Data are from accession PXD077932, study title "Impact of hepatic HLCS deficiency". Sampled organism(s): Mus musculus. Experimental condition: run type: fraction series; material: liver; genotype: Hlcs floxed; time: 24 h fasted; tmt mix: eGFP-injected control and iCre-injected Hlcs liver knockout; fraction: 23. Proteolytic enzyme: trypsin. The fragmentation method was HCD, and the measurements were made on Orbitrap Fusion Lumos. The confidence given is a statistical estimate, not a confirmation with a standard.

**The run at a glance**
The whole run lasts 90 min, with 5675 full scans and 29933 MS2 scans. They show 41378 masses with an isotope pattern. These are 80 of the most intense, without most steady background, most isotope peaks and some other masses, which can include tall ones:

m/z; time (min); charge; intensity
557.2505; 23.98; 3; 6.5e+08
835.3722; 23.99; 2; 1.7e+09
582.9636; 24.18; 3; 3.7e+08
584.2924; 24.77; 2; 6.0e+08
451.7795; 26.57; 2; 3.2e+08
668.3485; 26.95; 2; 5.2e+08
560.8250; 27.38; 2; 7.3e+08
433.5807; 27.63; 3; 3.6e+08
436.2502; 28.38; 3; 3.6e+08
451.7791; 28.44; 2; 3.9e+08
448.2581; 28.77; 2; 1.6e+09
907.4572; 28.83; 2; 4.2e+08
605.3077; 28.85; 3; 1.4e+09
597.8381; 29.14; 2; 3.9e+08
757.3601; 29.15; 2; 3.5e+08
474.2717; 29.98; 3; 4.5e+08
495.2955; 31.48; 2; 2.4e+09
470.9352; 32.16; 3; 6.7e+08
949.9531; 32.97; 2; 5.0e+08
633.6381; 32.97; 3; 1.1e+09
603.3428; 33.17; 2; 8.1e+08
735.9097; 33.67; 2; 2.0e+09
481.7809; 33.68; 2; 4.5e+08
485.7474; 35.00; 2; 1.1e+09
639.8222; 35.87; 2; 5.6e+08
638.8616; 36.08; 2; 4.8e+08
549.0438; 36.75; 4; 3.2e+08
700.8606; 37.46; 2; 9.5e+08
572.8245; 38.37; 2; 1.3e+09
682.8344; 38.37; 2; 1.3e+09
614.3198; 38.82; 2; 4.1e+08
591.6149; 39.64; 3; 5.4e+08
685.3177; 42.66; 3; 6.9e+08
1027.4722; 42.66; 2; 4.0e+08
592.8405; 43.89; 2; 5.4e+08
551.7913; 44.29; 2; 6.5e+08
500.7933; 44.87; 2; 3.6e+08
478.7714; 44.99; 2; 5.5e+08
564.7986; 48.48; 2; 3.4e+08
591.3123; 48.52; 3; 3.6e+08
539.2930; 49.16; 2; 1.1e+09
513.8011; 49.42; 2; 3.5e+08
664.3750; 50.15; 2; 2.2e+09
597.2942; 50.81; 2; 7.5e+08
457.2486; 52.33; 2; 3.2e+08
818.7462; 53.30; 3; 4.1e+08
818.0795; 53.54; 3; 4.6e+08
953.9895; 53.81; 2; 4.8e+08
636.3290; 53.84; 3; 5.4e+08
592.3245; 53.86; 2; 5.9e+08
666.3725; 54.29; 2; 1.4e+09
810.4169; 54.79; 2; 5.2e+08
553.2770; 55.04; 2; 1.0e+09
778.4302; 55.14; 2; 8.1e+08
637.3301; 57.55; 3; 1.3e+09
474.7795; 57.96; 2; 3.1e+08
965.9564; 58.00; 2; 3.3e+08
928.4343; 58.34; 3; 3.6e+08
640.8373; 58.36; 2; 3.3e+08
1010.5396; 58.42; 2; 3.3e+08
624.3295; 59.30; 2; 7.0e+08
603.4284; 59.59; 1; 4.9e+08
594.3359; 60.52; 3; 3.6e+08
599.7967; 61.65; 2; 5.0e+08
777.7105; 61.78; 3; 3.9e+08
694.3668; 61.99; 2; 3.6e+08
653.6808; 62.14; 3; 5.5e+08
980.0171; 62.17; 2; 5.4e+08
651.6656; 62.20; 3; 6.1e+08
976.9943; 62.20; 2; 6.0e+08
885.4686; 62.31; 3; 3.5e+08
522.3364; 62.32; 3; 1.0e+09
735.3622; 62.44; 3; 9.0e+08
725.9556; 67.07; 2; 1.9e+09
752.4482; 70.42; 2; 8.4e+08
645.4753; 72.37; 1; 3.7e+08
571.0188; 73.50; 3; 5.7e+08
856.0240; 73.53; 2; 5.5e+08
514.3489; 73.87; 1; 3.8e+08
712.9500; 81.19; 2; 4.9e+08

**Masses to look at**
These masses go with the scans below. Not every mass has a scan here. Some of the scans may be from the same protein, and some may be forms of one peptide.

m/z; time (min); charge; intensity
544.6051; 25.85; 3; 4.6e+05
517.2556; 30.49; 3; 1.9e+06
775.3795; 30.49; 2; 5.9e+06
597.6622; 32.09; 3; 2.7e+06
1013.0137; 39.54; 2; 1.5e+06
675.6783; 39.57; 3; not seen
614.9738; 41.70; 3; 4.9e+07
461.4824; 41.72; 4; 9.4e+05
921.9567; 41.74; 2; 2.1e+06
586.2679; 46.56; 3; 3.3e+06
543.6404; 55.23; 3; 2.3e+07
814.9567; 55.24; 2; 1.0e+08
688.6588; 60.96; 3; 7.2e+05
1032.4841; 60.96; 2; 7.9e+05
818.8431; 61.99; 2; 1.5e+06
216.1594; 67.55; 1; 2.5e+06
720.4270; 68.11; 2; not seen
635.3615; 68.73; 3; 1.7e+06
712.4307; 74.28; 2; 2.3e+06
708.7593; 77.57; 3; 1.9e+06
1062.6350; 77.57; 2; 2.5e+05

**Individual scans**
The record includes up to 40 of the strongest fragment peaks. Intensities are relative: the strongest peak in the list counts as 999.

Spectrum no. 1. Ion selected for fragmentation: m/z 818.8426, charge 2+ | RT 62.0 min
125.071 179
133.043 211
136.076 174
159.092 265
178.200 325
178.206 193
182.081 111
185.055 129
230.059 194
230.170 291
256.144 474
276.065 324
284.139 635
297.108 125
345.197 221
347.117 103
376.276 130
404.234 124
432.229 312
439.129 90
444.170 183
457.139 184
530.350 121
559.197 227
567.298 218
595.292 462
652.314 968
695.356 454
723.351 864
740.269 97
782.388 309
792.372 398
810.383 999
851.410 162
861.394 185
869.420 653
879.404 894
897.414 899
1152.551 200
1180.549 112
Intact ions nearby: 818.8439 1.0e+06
Candidate: (tmt)-DSYGASSPWC(cam)DY
Conf.: 0.99
Peak identities: imm(C(cam)) at 133.043, imm(Y) at 136.076, imm(W) at 159.092, y1 at 182.081, cleaved tag at 230.170, int(PW-CO) at 256.144, int(C(cam)D) at 276.065, int(PW) at 284.139, y2 at 297.108, b1 at 345.197, int(WC(cam)) at 347.117, a2 at 404.234, b2 at 432.229, y3-H2O at 439.129, int(PWC(cam)) at 444.170, y3 at 457.139, int(PWC(cam)D) at 559.197, a3 at 567.298, b3 at 595.292, b4 at 652.314, a5 at 695.356, b5 at 723.351, y5 at 740.269, a6 at 782.388, b6-H2O at 792.372, b6 at 810.383, a7 at 869.420, b7-H2O at 879.404, b7 at 897.414, a9 at 1152.551, b9 at 1180.549

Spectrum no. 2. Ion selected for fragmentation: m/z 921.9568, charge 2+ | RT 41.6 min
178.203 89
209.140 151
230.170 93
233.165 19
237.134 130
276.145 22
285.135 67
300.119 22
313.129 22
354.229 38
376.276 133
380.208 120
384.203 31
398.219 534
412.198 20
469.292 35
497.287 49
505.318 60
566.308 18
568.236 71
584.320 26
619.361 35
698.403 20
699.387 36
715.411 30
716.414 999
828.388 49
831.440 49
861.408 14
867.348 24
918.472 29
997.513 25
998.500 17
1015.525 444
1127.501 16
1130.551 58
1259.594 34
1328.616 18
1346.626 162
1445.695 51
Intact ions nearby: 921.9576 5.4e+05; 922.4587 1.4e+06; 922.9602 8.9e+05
Candidate: LFHVSEDPSDPNEK(tmt)
Conf.: 0.99
Peak identities: int(HV-CO) at 209.140, cleaved tag at 230.170, a2 at 233.165, int(HV) at 237.134, int(FH) at 285.135, int(DPS) at 300.119, y1 at 376.276, b3-H2O at 380.208, int(FHV) at 384.203, b3 at 398.219, a4 at 469.292, b4 at 497.287, y2 at 505.318, b5-H2O at 566.308, b5 at 584.320, y3 at 619.361, y4-H2O at 698.403, y4-NH3 at 699.387, y4 at 716.414, b7 at 828.388, y5 at 831.440, y6 at 918.472, y7-H2O at 997.513, y7-NH3 at 998.500, y7 at 1015.525, b10 at 1127.501, y8 at 1130.551, y9 at 1259.594, y10-H2O at 1328.616, y10 at 1346.626, y11 at 1445.695

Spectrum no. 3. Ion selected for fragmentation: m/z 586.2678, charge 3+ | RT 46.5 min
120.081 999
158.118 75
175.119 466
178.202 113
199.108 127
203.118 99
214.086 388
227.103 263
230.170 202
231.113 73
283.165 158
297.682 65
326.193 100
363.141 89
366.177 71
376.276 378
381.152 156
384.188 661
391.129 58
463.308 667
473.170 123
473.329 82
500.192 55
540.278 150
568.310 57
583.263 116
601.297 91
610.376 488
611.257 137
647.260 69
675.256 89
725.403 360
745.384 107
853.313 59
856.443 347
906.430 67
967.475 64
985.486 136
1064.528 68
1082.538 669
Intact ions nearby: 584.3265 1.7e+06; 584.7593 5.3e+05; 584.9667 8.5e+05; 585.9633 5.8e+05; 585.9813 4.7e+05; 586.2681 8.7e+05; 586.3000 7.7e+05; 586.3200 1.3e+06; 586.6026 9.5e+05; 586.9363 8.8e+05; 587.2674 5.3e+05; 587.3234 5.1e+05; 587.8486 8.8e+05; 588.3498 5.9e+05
Candidate: FM(ox)DQHPEMDFSK(tmt)
Conf.: 0.95
Peak identities: imm(F) at 120.081, int(PE-CO) at 199.108, int(PE) at 227.103, cleaved tag at 230.170, b2-CH4SO at 231.113, y1 at 376.276, int(DQH) at 381.152, int(M(ox)DQ) at 391.129, y2 at 463.308, int(PEMD) at 473.170, y8-H2O²⁺ at 601.297, y3 at 610.376, b5-CH4SO at 611.257, a5 at 647.260, b5 at 675.256, y4 at 725.403, y5 at 856.443, y6-H2O at 967.475, y6 at 985.486, y7-H2O at 1064.528, y7 at 1082.538

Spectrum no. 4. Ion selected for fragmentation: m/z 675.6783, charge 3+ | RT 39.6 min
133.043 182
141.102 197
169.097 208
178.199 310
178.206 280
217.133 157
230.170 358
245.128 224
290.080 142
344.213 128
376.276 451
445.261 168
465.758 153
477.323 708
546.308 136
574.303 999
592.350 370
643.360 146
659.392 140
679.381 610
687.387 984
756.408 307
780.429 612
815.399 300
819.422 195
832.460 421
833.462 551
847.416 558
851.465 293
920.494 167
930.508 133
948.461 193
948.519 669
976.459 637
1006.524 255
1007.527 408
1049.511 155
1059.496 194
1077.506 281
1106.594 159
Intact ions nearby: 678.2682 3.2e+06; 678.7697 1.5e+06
Candidate: (tmt)-NTELC(cam)ETPATSDTK(tmt)
Conf.: 0.99
Peak identities: imm(C(cam)) at 133.043, int(PA-CO) at 141.102, int(PA) at 169.097, cleaved tag at 230.170, int(C(cam)E) at 290.080, b1 at 344.213, y1 at 376.276, b2 at 445.261, y7-H2O²⁺ at 465.758, y2 at 477.323, a3 at 546.308, b3 at 574.303, y3 at 592.350, a4 at 659.392, y4 at 679.381, b4 at 687.387, y5 at 780.429, a5 at 819.422, y6-H2O at 833.462, b5 at 847.416, y6 at 851.465, y7-H2O at 930.508, a6 at 948.461, y7 at 948.519, b6 at 976.459, a7 at 1049.511, b7-H2O at 1059.496, b7 at 1077.506

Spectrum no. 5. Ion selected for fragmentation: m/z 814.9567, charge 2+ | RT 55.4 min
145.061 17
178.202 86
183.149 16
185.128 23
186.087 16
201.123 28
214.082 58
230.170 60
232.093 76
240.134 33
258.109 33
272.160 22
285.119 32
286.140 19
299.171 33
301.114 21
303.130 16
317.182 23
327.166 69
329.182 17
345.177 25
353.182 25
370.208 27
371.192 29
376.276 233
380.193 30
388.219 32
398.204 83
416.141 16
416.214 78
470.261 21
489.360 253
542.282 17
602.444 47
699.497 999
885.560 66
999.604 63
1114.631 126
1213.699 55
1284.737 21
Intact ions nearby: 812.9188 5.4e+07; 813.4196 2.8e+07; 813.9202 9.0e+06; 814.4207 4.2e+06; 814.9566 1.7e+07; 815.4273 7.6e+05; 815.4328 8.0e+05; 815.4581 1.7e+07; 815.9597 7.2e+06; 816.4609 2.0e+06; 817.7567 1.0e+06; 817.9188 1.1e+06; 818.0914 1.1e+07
Candidate: SGSLAVDNADPILK(tmt)
Conf.: 0.99
Peak identities: b2 at 145.061, int(LA) at 185.128, int(NA) at 186.087, int(SL) at 201.123, b3-H2O at 214.082, cleaved tag at 230.170, b3 at 232.093, int(SLA) at 272.160, int(AVD) at 286.140, int(DNA) at 301.114, a4 at 317.182, b4-H2O at 327.166, int(GSLA) at 329.182, b4 at 345.177, y1 at 376.276, a5 at 388.219, b5-H2O at 398.204, int(DNAD) at 416.141, b5 at 416.214, y2 at 489.360, y3 at 602.444, y4 at 699.497, y6 at 885.560, y7 at 999.604, y8 at 1114.631, y9 at 1213.699, y10 at 1284.737

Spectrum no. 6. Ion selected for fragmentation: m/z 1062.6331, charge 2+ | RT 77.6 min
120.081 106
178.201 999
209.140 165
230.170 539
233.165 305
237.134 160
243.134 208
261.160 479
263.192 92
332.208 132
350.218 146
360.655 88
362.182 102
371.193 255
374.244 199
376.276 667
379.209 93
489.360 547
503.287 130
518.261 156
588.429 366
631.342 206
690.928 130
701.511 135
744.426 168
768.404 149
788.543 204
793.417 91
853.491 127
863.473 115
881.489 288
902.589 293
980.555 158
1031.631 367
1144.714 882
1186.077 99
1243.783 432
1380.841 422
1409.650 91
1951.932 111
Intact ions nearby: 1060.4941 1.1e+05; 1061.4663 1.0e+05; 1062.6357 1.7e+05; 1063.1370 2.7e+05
Candidate: LFLEQIHVLENSLVLK(tmt)
Conf.: 0.99
Peak identities: imm(F) at 120.081, int(HV-CO) at 209.140, cleaved tag at 230.170, a2 at 233.165, int(HV) at 237.134, int(LE) at 243.134, b2 at 261.160, int(IHV) at 350.218, int(LEQ) at 371.193, b3 at 374.244, y1 at 376.276, int(QIH) at 379.209, y2 at 489.360, b4 at 503.287, int(FLEQ) at 518.261, y3 at 588.429, b5 at 631.342, y10²⁺ at 690.928, y4 at 701.511, b6 at 744.426, y5 at 788.543, a7 at 853.491, b7-H2O at 863.473, b7 at 881.489, y6 at 902.589, b8 at 980.555, y7 at 1031.631, y8 at 1144.714, y9 at 1243.783, y10 at 1380.841

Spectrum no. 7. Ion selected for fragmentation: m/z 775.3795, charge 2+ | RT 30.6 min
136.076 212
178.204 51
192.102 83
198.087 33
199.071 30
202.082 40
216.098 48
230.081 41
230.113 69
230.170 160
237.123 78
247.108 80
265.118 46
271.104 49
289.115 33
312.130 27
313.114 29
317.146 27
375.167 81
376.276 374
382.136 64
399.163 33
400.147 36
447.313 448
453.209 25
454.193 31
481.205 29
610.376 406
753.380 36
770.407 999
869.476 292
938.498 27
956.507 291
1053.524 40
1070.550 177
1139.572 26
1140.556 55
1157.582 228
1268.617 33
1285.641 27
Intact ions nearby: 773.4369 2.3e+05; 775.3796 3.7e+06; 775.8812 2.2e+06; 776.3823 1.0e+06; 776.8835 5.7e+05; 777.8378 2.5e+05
Candidate: YTQSNSVC(cam)YAK(tmt)
Conf.: 0.99
Peak identities: imm(Y) at 136.076, int(QS-H2O) at 198.087, int(SN) at 202.082, int(QS) at 216.098, int(TQ) at 230.113, cleaved tag at 230.170, a2 at 237.123, b2-H2O at 247.108, b2 at 265.118, int(SNS-H2O) at 271.104, int(SNS) at 289.115, int(TQS) at 317.146, b3-H2O at 375.167, y1 at 376.276, y2 at 447.313, y3 at 610.376, y4-NH3 at 753.380, y4 at 770.407, y5 at 869.476, y6-H2O at 938.498, y6 at 956.507, y7-NH3 at 1053.524, y7 at 1070.550, y8-H2O at 1139.572, y8-NH3 at 1140.556, y8 at 1157.582, y9-NH3 at 1268.617, y9 at 1285.641

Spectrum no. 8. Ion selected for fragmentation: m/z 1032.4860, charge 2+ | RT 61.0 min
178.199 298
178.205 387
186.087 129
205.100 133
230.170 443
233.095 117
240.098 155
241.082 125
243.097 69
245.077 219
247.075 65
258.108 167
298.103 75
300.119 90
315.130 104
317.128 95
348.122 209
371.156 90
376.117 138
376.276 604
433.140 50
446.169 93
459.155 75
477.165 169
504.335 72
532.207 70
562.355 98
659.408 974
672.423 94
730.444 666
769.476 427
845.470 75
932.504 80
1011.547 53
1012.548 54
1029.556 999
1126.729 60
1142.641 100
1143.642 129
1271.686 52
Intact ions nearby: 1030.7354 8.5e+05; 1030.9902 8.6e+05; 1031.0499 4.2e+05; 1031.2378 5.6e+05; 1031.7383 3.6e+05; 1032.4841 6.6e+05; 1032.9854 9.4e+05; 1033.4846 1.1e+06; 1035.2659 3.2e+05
Candidate: TMDEMGQEIPSDAPWK(tmt)
Conf.: 0.99
Peak identities: int(GQ) at 186.087, a2 at 205.100, cleaved tag at 230.170, b2 at 233.095, int(QE-H2O) at 240.098, int(DE) at 245.077, int(MD) at 247.075, int(QE) at 258.108, int(PSD) at 300.119, int(GQE) at 315.130, int(MGQ) at 317.128, b3 at 348.122, int(PSDA) at 371.156, int(MDE) at 376.117, y1 at 376.276, int(DEMG) at 433.140, int(EMGQ) at 446.169, b4-H2O at 459.155, b4 at 477.165, y2 at 562.355, y3 at 659.408, y4 at 730.444, y5 at 845.470, y6 at 932.504, y7-H2O at 1011.547, y7-H2O iso1 at 1012.548, y7 at 1029.556, y8 at 1142.641, y8 iso1 at 1143.642, y9 at 1271.686

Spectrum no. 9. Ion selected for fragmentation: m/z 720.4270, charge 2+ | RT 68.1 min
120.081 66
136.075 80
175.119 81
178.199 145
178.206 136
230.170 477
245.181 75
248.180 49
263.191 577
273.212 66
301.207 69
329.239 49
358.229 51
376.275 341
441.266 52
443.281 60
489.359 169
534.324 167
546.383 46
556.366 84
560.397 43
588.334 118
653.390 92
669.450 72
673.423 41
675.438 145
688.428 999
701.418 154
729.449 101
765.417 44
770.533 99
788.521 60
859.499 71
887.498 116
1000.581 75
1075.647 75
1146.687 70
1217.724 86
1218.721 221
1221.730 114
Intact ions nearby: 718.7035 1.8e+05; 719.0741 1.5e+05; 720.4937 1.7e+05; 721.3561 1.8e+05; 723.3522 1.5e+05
Candidate: (tmt)-AGM(ox)FLWIK(tmt)
Conf.: 0.99
Peak identities: imm(F) at 120.081, cleaved tag at 230.170, a1 at 273.212, b1 at 301.207, b2 at 358.229, y1 at 376.275, b3-CH4SO at 441.266, y2 at 489.359, b4-CH4SO at 588.334, y3 at 675.438, prec-CH4SO²⁺ at 688.428, b5-CH4SO at 701.418, b5 at 765.417, y4 at 788.521, b6-CH4SO at 887.498, b7-CH4SO at 1000.581, y7-CH4SO at 1075.647

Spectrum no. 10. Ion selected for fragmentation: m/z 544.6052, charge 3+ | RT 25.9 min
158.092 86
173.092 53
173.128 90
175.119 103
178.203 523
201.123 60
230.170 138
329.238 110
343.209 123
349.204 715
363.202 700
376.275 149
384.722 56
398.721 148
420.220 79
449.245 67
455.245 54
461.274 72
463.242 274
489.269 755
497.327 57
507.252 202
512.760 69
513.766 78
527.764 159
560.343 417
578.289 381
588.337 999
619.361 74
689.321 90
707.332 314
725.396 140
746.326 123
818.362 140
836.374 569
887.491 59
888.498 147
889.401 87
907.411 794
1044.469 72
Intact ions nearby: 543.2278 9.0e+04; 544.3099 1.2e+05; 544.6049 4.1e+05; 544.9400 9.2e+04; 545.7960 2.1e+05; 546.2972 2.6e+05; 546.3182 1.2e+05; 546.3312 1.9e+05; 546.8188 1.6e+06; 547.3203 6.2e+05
Candidate: (tmt)-VC(cam)VHAEEASSTGR
Conf.: 0.99
Peak identities: y1-NH3 at 158.092, y1 at 175.119, cleaved tag at 230.170, b1 at 329.238, b4²⁺ at 363.202, b5²⁺ at 398.721, y4 at 420.220, a2 at 461.274, b6²⁺ at 463.242, b2 at 489.269, y5 at 507.252, b7²⁺ at 527.764, a3 at 560.343, y6 at 578.289, b3 at 588.337, y7-H2O at 689.321, y7 at 707.332, b4 at 725.396, y8-H2O at 818.362, y8 at 836.374, y9-H2O at 889.401, y9 at 907.411, y10 at 1044.469

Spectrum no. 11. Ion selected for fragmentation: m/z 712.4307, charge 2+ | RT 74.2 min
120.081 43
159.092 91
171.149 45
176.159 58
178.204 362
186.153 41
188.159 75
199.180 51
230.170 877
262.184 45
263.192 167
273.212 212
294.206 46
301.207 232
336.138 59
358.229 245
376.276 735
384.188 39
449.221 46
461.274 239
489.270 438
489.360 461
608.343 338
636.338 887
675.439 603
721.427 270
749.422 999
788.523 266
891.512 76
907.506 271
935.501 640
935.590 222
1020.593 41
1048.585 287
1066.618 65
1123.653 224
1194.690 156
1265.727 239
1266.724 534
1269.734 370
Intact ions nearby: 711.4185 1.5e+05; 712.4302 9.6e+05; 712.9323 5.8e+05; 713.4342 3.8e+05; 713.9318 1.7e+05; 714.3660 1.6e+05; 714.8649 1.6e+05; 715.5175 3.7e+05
Compared with scan 9, the neutral mass is about 15.99 Da lighter. The peaks in common include that scan's b1, b2, y1, y2, y3 and y4. Moved by the same mass: scan 9's b5 to 749.422.
Candidate: (tmt)-AGMFLWIK(tmt)
Conf.: 0.99
Peak identities: imm(F) at 120.081, imm(W) at 159.092, cleaved tag at 230.170, a1 at 273.212, b1 at 301.207, int(GMF) at 336.138, b2 at 358.229, y1 at 376.276, int(GMFL) at 449.221, a3 at 461.274, b3 at 489.270, y2 at 489.360, a4 at 608.343, b4 at 636.338, y3 at 675.439, a5 at 721.427, b5 at 749.422, y4 at 788.523, a6 at 907.506, b6 at 935.501, y5 at 935.590, a7 at 1020.593, b7 at 1048.585, y7 at 1123.653

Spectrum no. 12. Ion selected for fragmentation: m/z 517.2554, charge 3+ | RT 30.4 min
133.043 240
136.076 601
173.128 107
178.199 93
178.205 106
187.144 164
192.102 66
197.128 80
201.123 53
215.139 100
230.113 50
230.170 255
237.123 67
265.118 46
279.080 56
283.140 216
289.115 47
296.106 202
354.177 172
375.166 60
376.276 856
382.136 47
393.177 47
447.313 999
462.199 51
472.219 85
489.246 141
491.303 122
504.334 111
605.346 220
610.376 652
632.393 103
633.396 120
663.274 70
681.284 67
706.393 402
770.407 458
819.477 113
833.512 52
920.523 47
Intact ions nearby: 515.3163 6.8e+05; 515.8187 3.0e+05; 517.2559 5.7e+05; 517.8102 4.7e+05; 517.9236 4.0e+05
The same neutral mass as scan 7, at another charge and at about the same time. Recurring here: that scan's b2, y1, y2, y3 and y4.
Candidate: YTQSNSVC(cam)YAK(tmt)
Conf.: 0.99
Peak identities: imm(C(cam)) at 133.043, imm(Y) at 136.076, int(TQ) at 230.113, cleaved tag at 230.170, a2 at 237.123, b2 at 265.118, int(SNS) at 289.115, b3-H2O at 375.166, y1 at 376.276, b3 at 393.177, y2 at 447.313, b4-H2O at 462.199, y3 at 610.376, b6-H2O at 663.274, b6 at 681.284, y4 at 770.407

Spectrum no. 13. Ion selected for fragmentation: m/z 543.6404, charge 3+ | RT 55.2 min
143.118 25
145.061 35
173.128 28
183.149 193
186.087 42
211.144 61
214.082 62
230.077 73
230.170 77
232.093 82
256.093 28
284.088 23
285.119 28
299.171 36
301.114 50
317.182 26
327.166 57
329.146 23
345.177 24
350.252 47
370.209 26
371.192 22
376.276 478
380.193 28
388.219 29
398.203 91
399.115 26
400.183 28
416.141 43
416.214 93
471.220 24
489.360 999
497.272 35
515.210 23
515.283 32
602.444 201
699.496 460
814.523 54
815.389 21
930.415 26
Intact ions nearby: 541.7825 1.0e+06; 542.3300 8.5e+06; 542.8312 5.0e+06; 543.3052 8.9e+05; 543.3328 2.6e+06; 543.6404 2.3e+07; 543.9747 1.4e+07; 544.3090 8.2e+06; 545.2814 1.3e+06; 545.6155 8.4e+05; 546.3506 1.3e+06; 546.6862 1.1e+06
Same neutral mass as scan 5, at another charge and at about the same time. Shared peaks include that scan's b2, b3, b4, b5, y1, y2, y3 and y4.
Candidate: SGSLAVDNADPILK(tmt)
Conf.: 0.99
Peak identities: b2 at 145.061, int(PI-CO) at 183.149, int(NA) at 186.087, int(PI) at 211.144, b3-H2O at 214.082, int(DN) at 230.077, cleaved tag at 230.170, b3 at 232.093, int(DNA) at 301.114, a4 at 317.182, b4-H2O at 327.166, int(VDN) at 329.146, b4 at 345.177, y4²⁺ at 350.252, y1 at 376.276, a5 at 388.219, b5-H2O at 398.203, int(AVDN) at 400.183, int(DNAD) at 416.141, b5 at 416.214, y2 at 489.360, b6-H2O at 497.272, b6 at 515.283, y3 at 602.444, y4 at 699.496, y5 at 814.523, b9 at 815.389, b10 at 930.415

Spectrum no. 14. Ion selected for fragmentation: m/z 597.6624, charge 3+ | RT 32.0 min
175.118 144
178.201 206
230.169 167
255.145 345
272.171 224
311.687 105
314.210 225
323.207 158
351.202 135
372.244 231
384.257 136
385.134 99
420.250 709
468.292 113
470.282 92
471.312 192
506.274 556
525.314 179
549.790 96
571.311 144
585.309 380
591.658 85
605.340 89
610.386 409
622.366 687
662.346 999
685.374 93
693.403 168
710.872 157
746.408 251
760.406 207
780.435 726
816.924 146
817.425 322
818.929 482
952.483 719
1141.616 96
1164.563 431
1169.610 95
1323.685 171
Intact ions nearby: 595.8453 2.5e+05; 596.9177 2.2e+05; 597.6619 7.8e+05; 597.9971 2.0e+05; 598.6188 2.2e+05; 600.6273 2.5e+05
Candidate: (tmt)-AAVRPDGDSAPGPVPR
Conf.: 0.99
Peak identities: y1 at 175.118, cleaved tag at 230.169, y2-NH3 at 255.145, y2 at 272.171, y6²⁺ at 311.687, b4²⁺ at 314.210, int(PGPV) at 351.202, b2 at 372.244, int(PDGD) at 385.134, b6²⁺ at 420.250, y4 at 468.292, b3 at 471.312, b8²⁺ at 506.274, y5 at 525.314, b9²⁺ at 549.790, b10²⁺ at 585.309, prec-H2O³⁺ at 591.658, y6-NH3 at 605.340, b4-NH3 at 610.386, y6 at 622.366, b12²⁺ at 662.346, y7 at 693.403, b13²⁺ at 710.872, b14²⁺ at 760.406, y8 at 780.435, y10 at 952.483, a10 at 1141.616, y12 at 1164.563, b10 at 1169.610, b12 at 1323.685

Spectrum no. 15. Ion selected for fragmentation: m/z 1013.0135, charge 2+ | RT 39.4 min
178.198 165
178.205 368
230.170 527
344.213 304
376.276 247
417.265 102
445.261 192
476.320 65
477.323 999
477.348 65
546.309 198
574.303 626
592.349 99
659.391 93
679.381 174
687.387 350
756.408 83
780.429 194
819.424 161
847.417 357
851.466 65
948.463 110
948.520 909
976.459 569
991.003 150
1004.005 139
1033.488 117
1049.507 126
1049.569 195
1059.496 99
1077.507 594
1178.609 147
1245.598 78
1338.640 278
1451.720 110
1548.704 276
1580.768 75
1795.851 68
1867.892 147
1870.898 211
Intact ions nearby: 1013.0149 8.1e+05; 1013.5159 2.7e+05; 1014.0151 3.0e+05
The same neutral mass as scan 4, at another charge and at about the same time. Shared peaks include that scan's b7, y1, y2, y3, y4, y5, y6 and y7.
Candidate: (tmt)-NTELC(cam)ETPATSDTK(tmt)
Conf.: 0.99
Peak identities: cleaved tag at 230.170, b1 at 344.213, y1 at 376.276, a2 at 417.265, b2 at 445.261, y2 at 477.323, a3 at 546.309, b3 at 574.303, y3 at 592.349, a4 at 659.391, y4 at 679.381, b4 at 687.387, y5 at 780.429, a5 at 819.424, b5 at 847.417, y6 at 851.466, a6 at 948.463, y7 at 948.520, b6 at 976.459, prec-H2O²⁺ at 1004.005, a7 at 1049.507, y8 at 1049.569, b7-H2O at 1059.496, b7 at 1077.507, y9 at 1178.609, b9 at 1245.598, y10 at 1338.640, y11 at 1451.720, b12 at 1548.704, y12 at 1580.768

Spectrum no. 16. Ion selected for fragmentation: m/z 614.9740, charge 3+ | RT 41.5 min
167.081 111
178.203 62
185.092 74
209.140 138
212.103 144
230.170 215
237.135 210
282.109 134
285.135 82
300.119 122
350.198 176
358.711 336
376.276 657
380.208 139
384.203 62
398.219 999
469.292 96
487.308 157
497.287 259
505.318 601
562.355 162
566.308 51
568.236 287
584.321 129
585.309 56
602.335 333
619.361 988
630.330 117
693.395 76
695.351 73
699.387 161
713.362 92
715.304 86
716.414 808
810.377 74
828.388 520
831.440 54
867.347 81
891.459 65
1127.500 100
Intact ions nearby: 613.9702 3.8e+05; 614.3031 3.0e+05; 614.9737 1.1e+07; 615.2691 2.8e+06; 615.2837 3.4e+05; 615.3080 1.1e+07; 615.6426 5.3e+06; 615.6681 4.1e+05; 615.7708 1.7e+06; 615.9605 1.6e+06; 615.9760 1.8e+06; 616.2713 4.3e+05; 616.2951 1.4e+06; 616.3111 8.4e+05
Same neutral mass as scan 2, in a different charge state and at about the same time. The peaks in common include that scan's b5, b7, b10, y1, y2, y3, y4 and y5.
Candidate: LFHVSEDPSDPNEK(tmt)
Conf.: 0.99
Peak identities: int(PS-H2O) at 167.081, int(PS) at 185.092, int(HV-CO) at 209.140, int(PN) at 212.103, cleaved tag at 230.170, int(HV) at 237.135, int(DPS-H2O) at 282.109, int(FH) at 285.135, int(DPS) at 300.119, y4-NH3²⁺ at 350.198, y4²⁺ at 358.711, y1 at 376.276, b3-H2O at 380.208, int(FHV) at 384.203, b3 at 398.219, a4 at 469.292, y2-H2O at 487.308, b4 at 497.287, y2 at 505.318, b5-H2O at 566.308, b5 at 584.321, y3-NH3 at 602.335, y3 at 619.361, b6-H2O at 695.351, y4-NH3 at 699.387, b6 at 713.362, y4 at 716.414, b7-H2O at 810.377, b7 at 828.388, y5 at 831.440, b10 at 1127.500

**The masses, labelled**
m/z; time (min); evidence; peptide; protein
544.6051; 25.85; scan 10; (tmt)-VC(cam)VHAEEASSTGR; Mup11 (or a close relative)
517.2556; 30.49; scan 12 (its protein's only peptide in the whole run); YTQSNSVC(cam)YAK(tmt); Atic (rests on one peptide)
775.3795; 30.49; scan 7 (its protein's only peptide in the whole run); YTQSNSVC(cam)YAK(tmt); Atic (rests on one peptide)
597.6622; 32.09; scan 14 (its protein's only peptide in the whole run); (tmt)-AAVRPDGDSAPGPVPR; Slx9 (rests on one peptide)
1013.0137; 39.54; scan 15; (tmt)-NTELC(cam)ETPATSDTK(tmt); Ubxn4
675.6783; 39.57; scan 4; (tmt)-NTELC(cam)ETPATSDTK(tmt); Ubxn4
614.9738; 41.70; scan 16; LFHVSEDPSDPNEK(tmt); Agl
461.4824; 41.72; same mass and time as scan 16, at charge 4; LFHVSEDPSDPNEK(tmt); Agl
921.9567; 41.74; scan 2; LFHVSEDPSDPNEK(tmt); Agl
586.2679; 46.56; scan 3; FM(ox)DQHPEMDFSK(tmt); Nudc
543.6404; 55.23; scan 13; SGSLAVDNADPILK(tmt); Agl
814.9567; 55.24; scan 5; SGSLAVDNADPILK(tmt); Agl
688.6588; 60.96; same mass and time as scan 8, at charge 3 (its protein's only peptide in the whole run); TMDEMGQEIPSDAPWK(tmt); Maob (rests on one peptide)
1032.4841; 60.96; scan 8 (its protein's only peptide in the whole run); TMDEMGQEIPSDAPWK(tmt); Maob (rests on one peptide)
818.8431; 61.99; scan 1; (tmt)-DSYGASSPWC(cam)DY; Agl
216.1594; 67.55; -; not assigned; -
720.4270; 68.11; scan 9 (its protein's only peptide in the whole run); (tmt)-AGM(ox)FLWIK(tmt); Aadat (rests on one peptide)
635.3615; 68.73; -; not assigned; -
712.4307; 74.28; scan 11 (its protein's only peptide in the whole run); (tmt)-AGMFLWIK(tmt); Aadat (rests on one peptide)
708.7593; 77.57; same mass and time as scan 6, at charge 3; LFLEQIHVLENSLVLK(tmt); Mup11 (or a close relative)
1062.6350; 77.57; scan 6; LFLEQIHVLENSLVLK(tmt); Mup11 (or a close relative)

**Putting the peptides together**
- Scans 1, 2, 5, 13 and 16: 3 peptides of Glycogen debranching enzyme (Agl, F8VPN4). These scans cover residues 876-889, 1338-1351 and 1364-1375 of its 1532 residues.
- Scans 6 and 10: 2 peptides of Major urinary protein 11 (Mup11, P04938). These scans cover residues 15-27 and 59-74 of its 181 residues. Each could also come from a close relative.